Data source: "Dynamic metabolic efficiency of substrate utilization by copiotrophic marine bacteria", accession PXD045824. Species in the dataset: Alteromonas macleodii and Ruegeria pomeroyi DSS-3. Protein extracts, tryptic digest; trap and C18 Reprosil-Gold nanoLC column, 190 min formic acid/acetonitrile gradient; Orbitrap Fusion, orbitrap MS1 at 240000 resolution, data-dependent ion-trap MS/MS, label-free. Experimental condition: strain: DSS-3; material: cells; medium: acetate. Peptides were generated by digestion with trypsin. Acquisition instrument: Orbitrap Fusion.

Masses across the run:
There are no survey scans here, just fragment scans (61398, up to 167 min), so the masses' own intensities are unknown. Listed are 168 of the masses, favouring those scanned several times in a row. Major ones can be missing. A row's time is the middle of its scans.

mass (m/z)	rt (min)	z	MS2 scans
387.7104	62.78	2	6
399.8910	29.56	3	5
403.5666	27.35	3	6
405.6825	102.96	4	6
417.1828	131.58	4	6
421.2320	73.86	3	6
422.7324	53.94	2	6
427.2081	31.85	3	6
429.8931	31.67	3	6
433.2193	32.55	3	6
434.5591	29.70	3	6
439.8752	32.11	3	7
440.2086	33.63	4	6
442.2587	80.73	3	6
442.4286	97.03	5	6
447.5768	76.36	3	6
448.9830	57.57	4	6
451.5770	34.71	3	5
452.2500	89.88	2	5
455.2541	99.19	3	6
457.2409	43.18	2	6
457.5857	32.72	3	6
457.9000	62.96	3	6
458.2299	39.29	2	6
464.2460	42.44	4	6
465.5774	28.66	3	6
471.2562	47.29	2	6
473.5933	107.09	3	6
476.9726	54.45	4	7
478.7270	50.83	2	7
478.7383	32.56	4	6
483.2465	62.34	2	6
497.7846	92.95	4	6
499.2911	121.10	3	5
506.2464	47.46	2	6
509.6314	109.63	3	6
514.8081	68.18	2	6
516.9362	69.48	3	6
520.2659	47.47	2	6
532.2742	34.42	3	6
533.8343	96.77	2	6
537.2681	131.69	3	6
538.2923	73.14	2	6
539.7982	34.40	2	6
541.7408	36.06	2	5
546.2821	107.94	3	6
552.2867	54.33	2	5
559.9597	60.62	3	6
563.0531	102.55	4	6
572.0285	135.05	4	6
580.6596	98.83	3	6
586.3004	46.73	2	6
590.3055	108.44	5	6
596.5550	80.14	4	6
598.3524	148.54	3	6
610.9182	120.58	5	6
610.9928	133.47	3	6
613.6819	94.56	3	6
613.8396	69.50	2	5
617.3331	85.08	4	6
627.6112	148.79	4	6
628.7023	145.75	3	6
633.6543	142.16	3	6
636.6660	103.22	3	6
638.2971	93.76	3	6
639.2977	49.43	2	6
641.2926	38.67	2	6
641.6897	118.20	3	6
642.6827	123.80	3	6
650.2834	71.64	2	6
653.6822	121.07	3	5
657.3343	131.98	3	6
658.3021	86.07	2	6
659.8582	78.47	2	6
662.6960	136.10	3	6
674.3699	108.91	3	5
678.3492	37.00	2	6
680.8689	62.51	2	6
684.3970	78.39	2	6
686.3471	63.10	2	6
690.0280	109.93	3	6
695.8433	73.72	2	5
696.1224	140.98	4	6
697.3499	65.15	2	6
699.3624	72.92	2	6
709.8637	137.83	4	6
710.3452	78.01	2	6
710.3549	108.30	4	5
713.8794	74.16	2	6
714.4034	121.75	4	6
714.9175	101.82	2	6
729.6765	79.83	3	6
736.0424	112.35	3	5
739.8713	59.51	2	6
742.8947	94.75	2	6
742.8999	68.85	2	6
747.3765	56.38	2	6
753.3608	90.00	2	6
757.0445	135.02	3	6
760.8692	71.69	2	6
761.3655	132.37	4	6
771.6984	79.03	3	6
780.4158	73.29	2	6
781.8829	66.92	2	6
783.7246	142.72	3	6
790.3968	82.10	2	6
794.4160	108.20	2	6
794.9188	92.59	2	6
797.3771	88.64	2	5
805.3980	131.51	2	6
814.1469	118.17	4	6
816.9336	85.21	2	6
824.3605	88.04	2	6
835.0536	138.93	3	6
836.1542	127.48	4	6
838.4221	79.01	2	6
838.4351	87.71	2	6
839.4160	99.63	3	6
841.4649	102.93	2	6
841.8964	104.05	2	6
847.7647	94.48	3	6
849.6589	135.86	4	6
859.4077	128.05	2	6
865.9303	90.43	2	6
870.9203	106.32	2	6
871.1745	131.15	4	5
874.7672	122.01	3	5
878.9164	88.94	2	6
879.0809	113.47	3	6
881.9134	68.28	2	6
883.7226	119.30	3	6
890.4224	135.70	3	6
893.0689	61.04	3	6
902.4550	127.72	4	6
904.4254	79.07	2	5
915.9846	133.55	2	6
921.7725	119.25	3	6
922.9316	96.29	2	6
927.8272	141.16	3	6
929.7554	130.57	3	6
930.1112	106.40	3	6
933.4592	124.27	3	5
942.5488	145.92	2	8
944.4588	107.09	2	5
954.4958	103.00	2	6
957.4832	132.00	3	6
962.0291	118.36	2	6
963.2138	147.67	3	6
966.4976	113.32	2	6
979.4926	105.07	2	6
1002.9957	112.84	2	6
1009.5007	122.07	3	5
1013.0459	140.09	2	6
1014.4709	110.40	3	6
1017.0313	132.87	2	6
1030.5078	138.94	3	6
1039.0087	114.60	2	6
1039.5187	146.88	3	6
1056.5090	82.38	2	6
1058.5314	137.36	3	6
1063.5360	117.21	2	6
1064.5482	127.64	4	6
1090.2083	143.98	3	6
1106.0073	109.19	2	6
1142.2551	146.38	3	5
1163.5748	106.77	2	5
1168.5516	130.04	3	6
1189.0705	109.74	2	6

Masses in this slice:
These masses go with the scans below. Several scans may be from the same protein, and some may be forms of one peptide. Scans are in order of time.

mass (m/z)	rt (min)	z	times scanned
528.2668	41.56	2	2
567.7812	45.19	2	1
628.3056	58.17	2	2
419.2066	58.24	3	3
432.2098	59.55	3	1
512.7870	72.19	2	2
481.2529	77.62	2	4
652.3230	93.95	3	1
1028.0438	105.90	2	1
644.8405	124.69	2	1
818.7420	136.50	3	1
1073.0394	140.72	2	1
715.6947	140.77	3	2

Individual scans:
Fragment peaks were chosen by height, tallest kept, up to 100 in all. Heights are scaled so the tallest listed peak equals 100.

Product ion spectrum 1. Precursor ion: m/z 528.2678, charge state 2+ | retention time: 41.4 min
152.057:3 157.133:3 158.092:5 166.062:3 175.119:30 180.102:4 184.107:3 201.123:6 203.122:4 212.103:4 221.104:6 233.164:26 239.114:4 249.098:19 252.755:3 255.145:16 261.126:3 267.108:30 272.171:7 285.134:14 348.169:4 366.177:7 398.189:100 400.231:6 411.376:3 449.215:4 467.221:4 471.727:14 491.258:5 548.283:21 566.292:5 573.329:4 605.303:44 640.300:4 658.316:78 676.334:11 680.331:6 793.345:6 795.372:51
Ion assignments: 158.092 -> y1-NH3 | 175.119 -> y1 | 233.164 -> a2 | 239.114 -> HE-CO internal | 249.098 -> HE-H2O internal | 255.145 -> y2-NH3 | 267.108 -> HE internal | 272.171 -> y2 | 285.134 -> FH internal | 398.189 -> y6(2+) | 400.231 -> y3 | 471.727 -> y7(2+) | 640.300 -> y5-H2O | 658.316 -> y5 | 795.372 -> y6
Peptide: LFHEEQPR
Confidence: 0.99

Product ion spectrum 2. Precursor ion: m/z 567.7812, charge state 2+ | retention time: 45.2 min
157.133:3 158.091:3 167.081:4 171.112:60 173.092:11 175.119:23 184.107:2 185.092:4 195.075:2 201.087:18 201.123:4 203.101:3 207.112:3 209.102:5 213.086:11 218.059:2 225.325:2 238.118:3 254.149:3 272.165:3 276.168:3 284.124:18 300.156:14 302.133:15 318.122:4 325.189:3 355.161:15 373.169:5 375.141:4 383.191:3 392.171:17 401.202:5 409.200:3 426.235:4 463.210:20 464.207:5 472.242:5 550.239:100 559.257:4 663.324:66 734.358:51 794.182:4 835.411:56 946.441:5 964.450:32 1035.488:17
Ion assignments: 158.091 -> y1-NH3 | 171.112 -> b2 | 173.092 -> TA internal | 175.119 -> y1 | 201.087 -> AE internal | 201.123 -> IS internal | 218.059 -> GC[Carbamidomethyl] internal | 284.124 -> AET-H2O internal | 300.156 -> b3 | 302.133 -> AET internal | 318.122 -> y2-NH3 | 373.169 -> AETA internal | 375.141 -> y3-NH3 | 383.191 -> b4-H2O | 392.171 -> y3 | 401.202 -> b4 | 409.200 -> y8-H2O(2+) | 463.210 -> y4 | 472.242 -> b5 | 550.239 -> y5 | 663.324 -> y6 | 734.358 -> y7 | 835.411 -> y8 | 946.441 -> y9-H2O | 964.450 -> y9 | 1035.488 -> y10
Peptide: VAETAISAGC[Carbamidomethyl]R
Confidence: 0.99

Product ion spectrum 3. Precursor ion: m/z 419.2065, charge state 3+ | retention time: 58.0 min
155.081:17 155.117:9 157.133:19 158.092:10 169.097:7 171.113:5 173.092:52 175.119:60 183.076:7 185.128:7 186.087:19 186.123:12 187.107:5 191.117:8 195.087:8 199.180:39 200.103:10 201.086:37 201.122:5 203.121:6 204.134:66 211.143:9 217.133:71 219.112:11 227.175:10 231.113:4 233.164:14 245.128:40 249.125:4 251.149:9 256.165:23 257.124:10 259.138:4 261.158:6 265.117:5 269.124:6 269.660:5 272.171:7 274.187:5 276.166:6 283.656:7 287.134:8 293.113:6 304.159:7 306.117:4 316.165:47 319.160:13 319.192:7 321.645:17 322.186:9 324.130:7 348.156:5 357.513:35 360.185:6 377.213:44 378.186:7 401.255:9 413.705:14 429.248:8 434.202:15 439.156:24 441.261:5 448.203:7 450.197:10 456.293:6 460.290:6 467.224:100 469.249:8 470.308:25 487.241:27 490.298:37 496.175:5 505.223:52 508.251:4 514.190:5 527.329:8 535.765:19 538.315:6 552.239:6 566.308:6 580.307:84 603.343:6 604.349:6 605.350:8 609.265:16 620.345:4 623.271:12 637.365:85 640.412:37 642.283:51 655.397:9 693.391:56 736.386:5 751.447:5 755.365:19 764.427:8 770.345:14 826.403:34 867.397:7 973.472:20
Ion assignments: 158.092 -> a3 | 186.087 -> b3 | 186.123 -> y2-H2O | 187.107 -> y2-NH3 | 204.134 -> y2 | 306.117 -> HGE-H2O internal | 316.165 -> APF internal | 319.160 -> y3 | 321.645 -> y6(2+) | 322.186 -> ALH internal | 324.130 -> HGE internal | 357.513 -> y10(3+) | 378.186 -> y7(2+) | 413.705 -> y8(2+) | 429.248 -> PFAL internal | 439.156 -> HGED internal | 448.203 -> y4 | 487.241 -> y9(2+) | 505.223 -> y5 | 535.765 -> y10(2+) | 566.308 -> PFALH internal | 642.283 -> y6 | 755.365 -> y7 | 826.403 -> y8 | 973.472 -> y9
Peptide: GGAPFALHGEDGK
Confidence: 0.99

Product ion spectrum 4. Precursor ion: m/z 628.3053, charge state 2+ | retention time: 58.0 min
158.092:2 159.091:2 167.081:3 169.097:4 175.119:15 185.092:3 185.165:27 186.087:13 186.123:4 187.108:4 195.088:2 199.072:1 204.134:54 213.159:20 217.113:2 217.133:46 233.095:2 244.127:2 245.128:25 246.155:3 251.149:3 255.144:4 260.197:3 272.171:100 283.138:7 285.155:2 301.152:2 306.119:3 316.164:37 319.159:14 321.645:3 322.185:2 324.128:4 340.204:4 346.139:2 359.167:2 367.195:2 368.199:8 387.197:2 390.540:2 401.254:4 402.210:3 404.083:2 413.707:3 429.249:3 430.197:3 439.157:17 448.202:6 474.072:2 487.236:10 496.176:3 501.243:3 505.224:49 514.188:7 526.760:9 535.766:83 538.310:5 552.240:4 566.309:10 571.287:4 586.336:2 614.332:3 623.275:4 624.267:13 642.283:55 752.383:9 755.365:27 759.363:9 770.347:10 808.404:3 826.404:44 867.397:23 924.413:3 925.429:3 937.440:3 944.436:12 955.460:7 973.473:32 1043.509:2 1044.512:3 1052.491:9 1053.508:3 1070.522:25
Same neutral mass as scan 3, in a different charge state and at about the same time. Recurring here: that scan's y6, y6(2+), y7, y8, y8(2+), y9, y9(2+) and y10(2+).
Ion assignments: 158.092 -> a3 | 169.097 -> AP internal | 186.087 -> b3 | 186.123 -> y2-H2O | 187.108 -> y2-NH3 | 195.088 -> HG internal | 204.134 -> y2 | 217.133 -> PF-CO internal | 245.128 -> PF internal | 251.149 -> LH internal | 255.144 -> a4 | 283.138 -> b4 | 301.152 -> y3-H2O | 306.119 -> HGE-H2O internal | 316.164 -> APF internal | 319.159 -> y3 | 321.645 -> y6(2+) | 322.185 -> ALH internal | 324.128 -> HGE internal | 367.195 -> b8-H2O(2+) | 413.707 -> y8(2+) | 429.249 -> PFAL internal | 439.157 -> HGED internal | 448.202 -> y4 | 487.236 -> y9(2+) | 501.243 -> b6 | 505.224 -> y5 | 526.760 -> y10-H2O(2+) | 535.766 -> y10(2+) | 566.309 -> PFALH internal | 571.287 -> y11(2+) | 586.336 -> a7 | 614.332 -> b7 | 624.267 -> y6-H2O | 642.283 -> y6 | 755.365 -> y7 | 808.404 -> b9 | 826.404 -> y8 | 955.460 -> y9-H2O | 973.473 -> y9 | 1070.522 -> y10
Peptide: GGAPFALHGEDGK
Confidence: 0.99
Likely also present: VLVGQGESVDPR, charge 2, m/z 628.33; its peaks: 175.119 -> y1 | 213.159 -> b2 | 272.171 -> y2 | 387.197 -> y3 | 759.363 -> y7 | 944.436 -> y9 | 1043.509 -> y10

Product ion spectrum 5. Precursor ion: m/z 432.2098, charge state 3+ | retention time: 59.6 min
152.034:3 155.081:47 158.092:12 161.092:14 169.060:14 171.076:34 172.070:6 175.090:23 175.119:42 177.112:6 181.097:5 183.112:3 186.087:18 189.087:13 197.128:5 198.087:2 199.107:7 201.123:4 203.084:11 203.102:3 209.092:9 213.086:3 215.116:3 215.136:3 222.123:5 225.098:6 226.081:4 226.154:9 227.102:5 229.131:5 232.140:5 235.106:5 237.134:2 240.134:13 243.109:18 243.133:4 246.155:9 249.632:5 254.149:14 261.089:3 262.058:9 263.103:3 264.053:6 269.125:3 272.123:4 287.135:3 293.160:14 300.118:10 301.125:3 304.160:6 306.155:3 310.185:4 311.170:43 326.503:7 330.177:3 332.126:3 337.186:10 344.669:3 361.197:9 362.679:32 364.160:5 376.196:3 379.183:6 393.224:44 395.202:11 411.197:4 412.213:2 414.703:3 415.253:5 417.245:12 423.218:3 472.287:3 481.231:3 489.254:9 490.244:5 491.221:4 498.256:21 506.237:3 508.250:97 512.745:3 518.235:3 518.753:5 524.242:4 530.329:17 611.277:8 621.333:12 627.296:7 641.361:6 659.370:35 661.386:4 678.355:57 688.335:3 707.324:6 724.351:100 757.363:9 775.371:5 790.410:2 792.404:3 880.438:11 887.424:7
Ion assignments: 158.092 -> y1-NH3 | 161.092 -> a2 | 171.076 -> b2-H2O | 175.119 -> y1 | 189.087 -> b2 | 249.632 -> y3(2+) | 254.149 -> PGV internal | 300.118 -> b3-H2O | 326.503 -> y8(3+) | 361.197 -> y2 | 362.679 -> y5(2+) | 364.160 -> PEH internal | 412.213 -> y6(2+) | 481.231 -> y3-NH3 | 489.254 -> y8(2+) | 498.256 -> y3 | 627.296 -> y4 | 707.324 -> y5-NH3 | 724.351 -> y5 | 880.438 -> y7
Peptide: STEPGVPEHWR
Confidence: 0.99
Likely also present: ANGIDFAR, charge 2, m/z 432.22; its peaks: 186.087 -> b2 | 243.109 -> b3 | 246.155 -> y2 | 393.224 -> y3 | 508.250 -> y4 | 621.333 -> y5 | 678.355 -> y6

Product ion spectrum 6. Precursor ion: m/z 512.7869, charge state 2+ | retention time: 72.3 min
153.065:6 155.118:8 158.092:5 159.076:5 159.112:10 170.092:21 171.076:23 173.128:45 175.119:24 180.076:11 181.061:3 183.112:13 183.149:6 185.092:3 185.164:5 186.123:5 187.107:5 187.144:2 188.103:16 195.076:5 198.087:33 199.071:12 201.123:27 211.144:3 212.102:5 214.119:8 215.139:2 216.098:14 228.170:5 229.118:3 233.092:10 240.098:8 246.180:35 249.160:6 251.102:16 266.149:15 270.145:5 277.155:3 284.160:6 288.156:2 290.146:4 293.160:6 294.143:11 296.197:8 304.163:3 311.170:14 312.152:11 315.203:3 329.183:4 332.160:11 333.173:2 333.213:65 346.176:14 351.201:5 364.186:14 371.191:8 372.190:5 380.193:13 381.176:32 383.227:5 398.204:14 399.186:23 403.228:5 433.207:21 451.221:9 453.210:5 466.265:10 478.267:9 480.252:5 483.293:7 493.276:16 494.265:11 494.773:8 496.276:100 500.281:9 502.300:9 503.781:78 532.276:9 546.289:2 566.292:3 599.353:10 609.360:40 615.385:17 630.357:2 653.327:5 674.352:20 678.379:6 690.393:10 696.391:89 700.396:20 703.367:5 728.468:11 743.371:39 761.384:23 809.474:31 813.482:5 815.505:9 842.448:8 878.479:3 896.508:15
Ion assignments: 159.112 -> SV-CO internal | 173.128 -> SL-CO internal | 183.112 -> SL-H2O internal | 187.107 -> SV internal | 188.103 -> a2 | 198.087 -> b2-H2O | 199.071 -> b2-NH3 | 201.123 -> SL internal | 216.098 -> b2 | 228.170 -> y2-H2O | 233.092 -> YS-H2O internal | 246.180 -> y2 | 249.160 -> IY-CO internal | 251.102 -> YS internal | 270.145 -> SLS-H2O internal | 277.155 -> IY internal | 288.156 -> SLS internal | 311.170 -> b3-H2O | 312.152 -> b3-NH3 | 315.203 -> y3-H2O | 329.183 -> b3 | 333.213 -> y3 | 346.176 -> SIY-H2O internal | 364.186 -> SIY internal | 398.204 -> b4-H2O | 399.186 -> b4-NH3 | 451.221 -> SIYS internal | 478.267 -> y4-H2O | 496.276 -> y4 | 503.781 -> prec-H2O(2+) | 609.360 -> y5 | 674.352 -> b6-H2O | 678.379 -> y6-H2O | 696.391 -> y6 | 761.384 -> b7-H2O | 809.474 -> y7 | 896.508 -> y8
Peptide: QSLSIYSVK
Confidence: 0.99

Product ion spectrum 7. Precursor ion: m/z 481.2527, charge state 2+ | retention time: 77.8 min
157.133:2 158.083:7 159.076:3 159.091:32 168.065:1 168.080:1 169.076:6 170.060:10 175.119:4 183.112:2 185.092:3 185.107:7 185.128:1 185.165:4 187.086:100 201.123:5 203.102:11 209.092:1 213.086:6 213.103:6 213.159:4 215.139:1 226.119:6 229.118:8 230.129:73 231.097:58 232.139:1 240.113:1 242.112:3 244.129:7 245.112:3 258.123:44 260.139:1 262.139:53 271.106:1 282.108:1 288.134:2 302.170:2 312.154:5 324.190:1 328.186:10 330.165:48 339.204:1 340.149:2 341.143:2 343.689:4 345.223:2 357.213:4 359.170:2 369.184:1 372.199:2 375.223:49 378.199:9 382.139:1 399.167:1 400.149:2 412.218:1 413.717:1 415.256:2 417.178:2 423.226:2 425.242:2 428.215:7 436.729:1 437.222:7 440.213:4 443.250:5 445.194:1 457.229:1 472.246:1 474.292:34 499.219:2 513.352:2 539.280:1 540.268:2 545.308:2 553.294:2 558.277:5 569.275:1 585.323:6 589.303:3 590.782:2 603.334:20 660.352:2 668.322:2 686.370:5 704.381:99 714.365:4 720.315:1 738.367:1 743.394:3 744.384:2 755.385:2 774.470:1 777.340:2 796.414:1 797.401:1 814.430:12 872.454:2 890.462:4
Ion assignments: 159.091 -> imm W | 185.165 -> VL-CO internal | 201.123 -> EV-CO internal | 203.102 -> TE-CO internal | 213.086 -> TE-H2O internal | 213.159 -> VL internal | 229.118 -> EV internal | 230.129 -> a2 | 231.097 -> TE internal | 240.113 -> b2-H2O | 244.129 -> y2-H2O | 245.112 -> y2-NH3 | 258.123 -> b2 | 260.139 -> WT-CO internal | 262.139 -> y2 | 288.134 -> WT internal | 302.170 -> y5(2+) | 312.154 -> TEV-H2O internal | 328.186 -> VLD internal | 330.165 -> TEV internal | 343.689 -> y6-H2O(2+) | 357.213 -> y3-H2O | 359.170 -> b3 | 375.223 -> y3 | 399.167 -> WTE-H2O internal | 417.178 -> WTE internal | 436.729 -> y7-H2O(2+) | 437.222 -> y7-NH3(2+) | 443.250 -> TEVL internal | 457.229 -> EVLD internal | 472.246 -> prec-H2O(2+) | 474.292 -> y4 | 569.275 -> b5-H2O | 585.323 -> y5-H2O | 603.334 -> y5 | 686.370 -> y6-H2O | 704.381 -> y6 | 872.454 -> y7-H2O | 890.462 -> y7
Peptide: AWTEVLDK
Confidence: 0.99

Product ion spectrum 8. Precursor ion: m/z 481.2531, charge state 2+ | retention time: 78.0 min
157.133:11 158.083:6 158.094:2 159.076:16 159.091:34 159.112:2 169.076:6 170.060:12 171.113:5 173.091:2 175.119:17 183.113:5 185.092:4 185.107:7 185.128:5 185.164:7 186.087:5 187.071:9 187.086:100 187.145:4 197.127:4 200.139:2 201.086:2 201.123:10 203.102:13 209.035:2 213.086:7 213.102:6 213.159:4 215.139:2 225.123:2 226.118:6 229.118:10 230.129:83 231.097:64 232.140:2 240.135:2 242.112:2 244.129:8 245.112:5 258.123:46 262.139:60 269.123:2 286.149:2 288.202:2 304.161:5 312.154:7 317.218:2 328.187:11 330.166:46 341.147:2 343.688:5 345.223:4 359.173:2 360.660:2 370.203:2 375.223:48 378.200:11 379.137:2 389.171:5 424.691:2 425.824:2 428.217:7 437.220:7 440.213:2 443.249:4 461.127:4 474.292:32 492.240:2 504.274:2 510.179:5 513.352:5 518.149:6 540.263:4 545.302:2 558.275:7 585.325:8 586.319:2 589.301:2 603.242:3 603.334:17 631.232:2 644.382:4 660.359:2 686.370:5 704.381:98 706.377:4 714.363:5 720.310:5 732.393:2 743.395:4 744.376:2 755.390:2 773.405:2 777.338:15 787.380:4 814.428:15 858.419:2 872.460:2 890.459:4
The same precursor as scan 7 and at about the same time. Recurring here: scan 7's b2, b3, y2, y3, y4, y5, y6 and y7.
Ion assignments: 159.091 -> imm W | 185.164 -> VL-CO internal | 201.123 -> EV-CO internal | 203.102 -> TE-CO internal | 213.086 -> TE-H2O internal | 213.159 -> VL internal | 229.118 -> EV internal | 230.129 -> a2 | 231.097 -> TE internal | 244.129 -> y2-H2O | 245.112 -> y2-NH3 | 258.123 -> b2 | 262.139 -> y2 | 312.154 -> TEV-H2O internal | 328.187 -> VLD internal | 330.166 -> TEV internal | 343.688 -> y6-H2O(2+) | 359.173 -> b3 | 375.223 -> y3 | 437.220 -> y7-NH3(2+) | 443.249 -> TEVL internal | 474.292 -> y4 | 585.325 -> y5-H2O | 603.334 -> y5 | 686.370 -> y6-H2O | 704.381 -> y6 | 890.459 -> y7
Peptide: AWTEVLDK
Confidence: 0.99

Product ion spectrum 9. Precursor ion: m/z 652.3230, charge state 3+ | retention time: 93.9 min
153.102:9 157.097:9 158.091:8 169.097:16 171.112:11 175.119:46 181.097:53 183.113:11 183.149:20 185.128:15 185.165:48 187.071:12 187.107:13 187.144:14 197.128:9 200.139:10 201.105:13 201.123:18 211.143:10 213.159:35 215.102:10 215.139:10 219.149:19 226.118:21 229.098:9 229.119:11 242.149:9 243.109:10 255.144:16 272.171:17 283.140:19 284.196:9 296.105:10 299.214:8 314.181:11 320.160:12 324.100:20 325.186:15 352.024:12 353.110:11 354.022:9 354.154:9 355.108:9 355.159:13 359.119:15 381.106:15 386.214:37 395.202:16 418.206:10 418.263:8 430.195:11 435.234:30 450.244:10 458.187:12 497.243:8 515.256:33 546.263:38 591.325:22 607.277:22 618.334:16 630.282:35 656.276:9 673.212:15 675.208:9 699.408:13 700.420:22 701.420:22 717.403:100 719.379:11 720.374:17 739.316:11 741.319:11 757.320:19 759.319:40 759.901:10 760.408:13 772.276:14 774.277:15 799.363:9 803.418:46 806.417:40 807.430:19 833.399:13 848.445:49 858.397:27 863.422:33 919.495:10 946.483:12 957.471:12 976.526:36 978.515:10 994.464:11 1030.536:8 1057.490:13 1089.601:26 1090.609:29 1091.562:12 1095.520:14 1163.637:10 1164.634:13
Ion assignments: 158.091 -> y1-NH3 | 175.119 -> y1 | 450.244 -> y8-NH3(2+) | 618.334 -> y5 | 656.276 -> b6 | 739.316 -> b7-H2O | 757.320 -> b7 | 803.418 -> y7 | 1030.536 -> y9
Peptide: HNGEAFTPANIGQQLAMR
Confidence: 0.90

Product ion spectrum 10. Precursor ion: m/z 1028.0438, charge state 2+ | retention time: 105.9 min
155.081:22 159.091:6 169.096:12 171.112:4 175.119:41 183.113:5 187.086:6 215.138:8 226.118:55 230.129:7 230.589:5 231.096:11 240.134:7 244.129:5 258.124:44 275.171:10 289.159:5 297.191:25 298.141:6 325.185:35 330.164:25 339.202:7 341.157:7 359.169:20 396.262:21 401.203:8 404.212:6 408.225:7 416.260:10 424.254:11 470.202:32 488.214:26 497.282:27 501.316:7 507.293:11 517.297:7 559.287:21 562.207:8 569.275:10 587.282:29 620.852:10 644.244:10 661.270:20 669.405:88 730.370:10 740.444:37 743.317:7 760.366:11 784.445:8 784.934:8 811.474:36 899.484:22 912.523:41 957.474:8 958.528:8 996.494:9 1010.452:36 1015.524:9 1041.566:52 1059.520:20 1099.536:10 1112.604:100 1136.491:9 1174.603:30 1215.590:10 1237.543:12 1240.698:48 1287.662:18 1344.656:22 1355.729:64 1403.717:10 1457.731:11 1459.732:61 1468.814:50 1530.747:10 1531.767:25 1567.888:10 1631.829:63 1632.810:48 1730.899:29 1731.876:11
Compared with scan 8, this peptide measures about 1093.58 Da heavier. The peaks in common include that scan's b2 and b3. Shifted by that mass: scan 8's y2 to 1355.729 (y14 here), y3 to 1468.814 (y15 here), y4 to 1567.888 (y16 here).
Ion assignments: 155.081 -> PG internal | 159.091 -> imm W | 169.096 -> AP internal | 175.119 -> y1 | 226.118 -> APG internal | 230.129 -> a2 | 231.096 -> TE internal | 240.134 -> AAP internal | 244.129 -> DK internal | 258.124 -> b2 | 325.185 -> APGV internal | 330.164 -> TEV internal | 341.157 -> b3-H2O | 359.169 -> b3 | 416.260 -> y4 | 470.202 -> b4-H2O | 488.214 -> b4 | 559.287 -> a5 | 569.275 -> b5-H2O | 587.282 -> b5 | 620.852 -> y13(2+) | 669.405 -> y7 | 740.444 -> y8 | 784.445 -> y16(2+) | 811.474 -> y9 | 899.484 -> y18(2+) | 912.523 -> y10 | 1041.566 -> y11 | 1112.604 -> y12 | 1240.698 -> y13 | 1355.729 -> y14 | 1468.814 -> y15 | 1567.888 -> y16
Peptide: AWTEVLDKAETAAPGVGALR
Confidence: 0.99

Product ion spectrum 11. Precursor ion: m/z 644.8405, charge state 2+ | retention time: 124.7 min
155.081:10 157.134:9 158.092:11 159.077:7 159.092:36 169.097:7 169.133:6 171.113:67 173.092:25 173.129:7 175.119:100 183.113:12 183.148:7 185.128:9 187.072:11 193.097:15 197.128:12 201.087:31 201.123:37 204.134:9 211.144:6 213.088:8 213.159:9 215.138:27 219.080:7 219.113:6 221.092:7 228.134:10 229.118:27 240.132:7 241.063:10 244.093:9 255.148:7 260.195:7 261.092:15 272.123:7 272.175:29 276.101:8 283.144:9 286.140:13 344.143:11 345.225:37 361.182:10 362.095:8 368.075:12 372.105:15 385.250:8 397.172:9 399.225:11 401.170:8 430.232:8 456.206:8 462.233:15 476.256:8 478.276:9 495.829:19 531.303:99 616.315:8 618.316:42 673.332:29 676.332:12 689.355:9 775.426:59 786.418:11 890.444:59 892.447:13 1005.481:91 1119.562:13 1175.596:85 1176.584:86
Ion assignments: 158.092 -> y1-NH3 | 159.092 -> imm W | 171.113 -> b2 | 175.119 -> y1 | 201.123 -> LD-CO internal | 229.118 -> LD internal | 286.140 -> GLD internal | 344.143 -> LDD internal | 345.225 -> y3 | 399.225 -> b4 | 401.170 -> GLDD internal | 531.303 -> y4 | 775.426 -> y6 | 890.444 -> y7 | 1005.481 -> y8 | 1175.596 -> y10
Peptide: IGLDDMIWAVR
Confidence: 0.99

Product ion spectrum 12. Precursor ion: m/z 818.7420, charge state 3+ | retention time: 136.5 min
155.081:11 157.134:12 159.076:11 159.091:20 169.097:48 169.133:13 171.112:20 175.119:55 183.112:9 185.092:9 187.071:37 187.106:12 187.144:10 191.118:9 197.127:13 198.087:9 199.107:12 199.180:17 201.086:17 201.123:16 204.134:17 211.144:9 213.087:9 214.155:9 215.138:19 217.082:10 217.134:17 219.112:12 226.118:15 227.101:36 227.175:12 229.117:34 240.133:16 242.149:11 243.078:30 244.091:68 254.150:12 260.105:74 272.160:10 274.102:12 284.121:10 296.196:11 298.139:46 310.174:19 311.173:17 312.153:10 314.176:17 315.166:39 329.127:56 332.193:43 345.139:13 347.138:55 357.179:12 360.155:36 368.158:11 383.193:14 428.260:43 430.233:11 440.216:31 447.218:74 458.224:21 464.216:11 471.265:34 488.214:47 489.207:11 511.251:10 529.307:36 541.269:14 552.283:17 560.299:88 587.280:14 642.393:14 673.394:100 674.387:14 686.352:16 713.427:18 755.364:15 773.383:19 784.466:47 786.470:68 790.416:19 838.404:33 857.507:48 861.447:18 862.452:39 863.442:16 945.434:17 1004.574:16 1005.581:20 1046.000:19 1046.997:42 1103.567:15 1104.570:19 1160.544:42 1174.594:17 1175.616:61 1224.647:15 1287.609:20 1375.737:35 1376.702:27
Ion assignments: 187.106 -> y2-NH3 | 187.144 -> a2 | 197.127 -> b2-H2O | 204.134 -> y2 | 215.138 -> b2 | 226.118 -> GAP internal | 244.091 -> DGA internal | 274.102 -> TDG internal | 312.153 -> b3-H2O | 315.166 -> y3-NH3 | 332.193 -> y3 | 345.139 -> TDGA internal | 357.179 -> IDQ internal | 360.155 -> PFD internal | 368.158 -> GYF internal | 440.216 -> b5-H2O | 447.218 -> y4 | 458.224 -> b5 | 488.214 -> PFDQ internal | 560.299 -> y5 | 587.280 -> PFDQV internal | 673.394 -> y6 | 786.470 -> y7 | 857.507 -> y8 | 945.434 -> b9 | 1004.574 -> y9 | 1005.581 -> y9 M+1 | 1224.647 -> y11
Peptide: LTDGAPFDQVGEGYFAILIDQGK
Confidence: 0.99
Likely also present: MQSIAELAYGFIYK, charge 2, m/z 817.42; its peaks: 260.105 -> b2 | 310.174 -> y2 | 347.138 -> b3 | 773.383 -> b7 | 790.416 -> y6 | 861.447 -> y7

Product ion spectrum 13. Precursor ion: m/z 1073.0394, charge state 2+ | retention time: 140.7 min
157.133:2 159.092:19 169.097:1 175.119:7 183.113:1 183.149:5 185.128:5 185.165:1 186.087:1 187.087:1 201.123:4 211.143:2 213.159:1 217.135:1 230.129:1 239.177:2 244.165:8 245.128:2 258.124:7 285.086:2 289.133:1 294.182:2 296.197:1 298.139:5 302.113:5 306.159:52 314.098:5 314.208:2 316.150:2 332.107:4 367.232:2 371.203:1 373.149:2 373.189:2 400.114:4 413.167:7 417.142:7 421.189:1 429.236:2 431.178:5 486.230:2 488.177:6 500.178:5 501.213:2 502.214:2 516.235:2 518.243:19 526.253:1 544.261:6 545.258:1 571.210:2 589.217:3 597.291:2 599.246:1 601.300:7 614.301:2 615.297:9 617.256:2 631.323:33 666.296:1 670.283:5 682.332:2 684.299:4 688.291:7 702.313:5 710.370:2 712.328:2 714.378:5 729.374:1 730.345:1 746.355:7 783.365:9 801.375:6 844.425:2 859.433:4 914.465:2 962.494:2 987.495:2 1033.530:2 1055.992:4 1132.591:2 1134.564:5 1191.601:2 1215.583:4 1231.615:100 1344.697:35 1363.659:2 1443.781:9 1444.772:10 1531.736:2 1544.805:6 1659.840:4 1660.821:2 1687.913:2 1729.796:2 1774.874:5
Ion assignments: 157.133 -> a2 | 159.092 -> imm W | 175.119 -> y1 | 183.113 -> TV-H2O internal | 183.149 -> LP-CO internal | 185.128 -> b2 | 185.165 -> VL-CO internal | 201.123 -> TV internal | 211.143 -> LP internal | 213.159 -> VL internal | 217.135 -> PF-CO internal | 230.129 -> AW-CO internal | 245.128 -> PF internal | 258.124 -> AW internal | 289.133 -> y2-NH3 | 296.197 -> TVL-H2O internal | 298.139 -> DTV-H2O internal | 302.113 -> WD internal | 306.159 -> y2 | 314.098 -> DDT-H2O internal | 314.208 -> TVL internal | 316.150 -> DTV internal | 332.107 -> DDT internal | 371.203 -> b3 | 373.149 -> AWD internal | 373.189 -> PFQ internal | 417.142 -> WDD internal | 421.189 -> y3 | 429.236 -> DTVL internal | 431.178 -> DDTV internal | 486.230 -> b4 | 488.177 -> AWDD internal | 501.213 -> y4-NH3 | 518.243 -> y4 | 601.300 -> PFQLD internal | 614.301 -> y5-NH3 | 631.323 -> y5 | 684.299 -> b6-H2O | 702.313 -> b6 | 714.378 -> PFQLDL internal | 746.355 -> y6 | 783.365 -> b7-H2O | 801.375 -> b7 | 859.433 -> y7 | 914.465 -> b8 | 987.495 -> y8 | 1134.564 -> y9 | 1231.615 -> y10 | 1344.697 -> y11 | 1443.781 -> y12 | 1444.772 -> y12 M+1 | 1544.805 -> y13 | 1659.840 -> y14 | 1774.874 -> y15
Peptide: IAWDDTVLPFQLDLPDMR
Confidence: 0.99

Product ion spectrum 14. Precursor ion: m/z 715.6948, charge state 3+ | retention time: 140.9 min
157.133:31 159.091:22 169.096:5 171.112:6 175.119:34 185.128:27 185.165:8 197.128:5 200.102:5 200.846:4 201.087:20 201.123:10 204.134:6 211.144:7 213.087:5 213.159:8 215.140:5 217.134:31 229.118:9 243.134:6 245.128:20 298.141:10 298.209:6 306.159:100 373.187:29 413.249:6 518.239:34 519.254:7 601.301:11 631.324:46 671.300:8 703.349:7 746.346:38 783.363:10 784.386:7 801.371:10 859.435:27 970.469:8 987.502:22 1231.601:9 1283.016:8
The same neutral mass as scan 13, in a different charge state and at about the same time. Recurring here: scan 13's y1, y2, y4, y5, y6, y7, y8 and y10.
Ion assignments: 157.133 -> a2 | 159.091 -> imm W | 175.119 -> y1 | 185.128 -> b2 | 185.165 -> VL-CO internal | 201.123 -> TV internal | 211.144 -> LP internal | 213.087 -> PD internal | 213.159 -> VL internal | 217.134 -> PF-CO internal | 229.118 -> LD internal | 245.128 -> PF internal | 306.159 -> y2 | 373.187 -> PFQ internal | 518.239 -> y4 | 601.301 -> PFQLD internal | 631.324 -> y5 | 746.346 -> y6 | 783.363 -> b7-H2O | 801.371 -> b7 | 859.435 -> y7 | 970.469 -> y8-NH3 | 987.502 -> y8 | 1231.601 -> y10
Peptide: IAWDDTVLPFQLDLPDMR
Confidence: 0.99

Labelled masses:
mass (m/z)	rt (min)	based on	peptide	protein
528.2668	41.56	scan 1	LFHEEQPR	hslO
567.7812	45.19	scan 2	VAETAISAGC[Carbamidomethyl]R	Dipeptidase (Q5LPL9)
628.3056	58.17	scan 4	GGAPFALHGEDGK	Uncharacterized protein (Q5LXD5)
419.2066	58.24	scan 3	GGAPFALHGEDGK	Uncharacterized protein (Q5LXD5)
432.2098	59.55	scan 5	STEPGVPEHWR	hslO
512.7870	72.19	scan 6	QSLSIYSVK	hslO
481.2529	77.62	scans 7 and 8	AWTEVLDK	Uncharacterized protein (Q5LXD5)
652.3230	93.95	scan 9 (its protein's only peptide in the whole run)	HNGEAFTPANIGQQLAMR	SPO3827 (rests on one peptide)
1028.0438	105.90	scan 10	AWTEVLDKAETAAPGVGALR	Uncharacterized protein (Q5LXD5)
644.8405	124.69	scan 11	IGLDDMIWAVR	Dipeptidase (Q5LPL9)
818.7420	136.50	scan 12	LTDGAPFDQVGEGYFAILIDQGK	hslO
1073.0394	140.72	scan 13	IAWDDTVLPFQLDLPDMR	hslO
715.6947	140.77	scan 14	IAWDDTVLPFQLDLPDMR	hslO

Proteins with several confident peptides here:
- Scans 1, 5, 6, 12, 13 and 14: 5 peptides of Chaperonin, 33 kDa (hslO, Q5LWH7). These scans cover residues 7-24, 111-133, 174-184, 253-260 and 280-288 of its 326 residues.
- Scans 2 and 11: 2 peptides of Dipeptidase (SPO2829, Q5LPL9). These scans cover residues 266-276 and 414-424 of its 471 residues.
- Scans 3, 4, 7, 8 and 10: 3 peptides of Uncharacterized protein (SPO0355, Q5LXD5). These scans cover residues 286-305 and 313-325 of its 342 residues.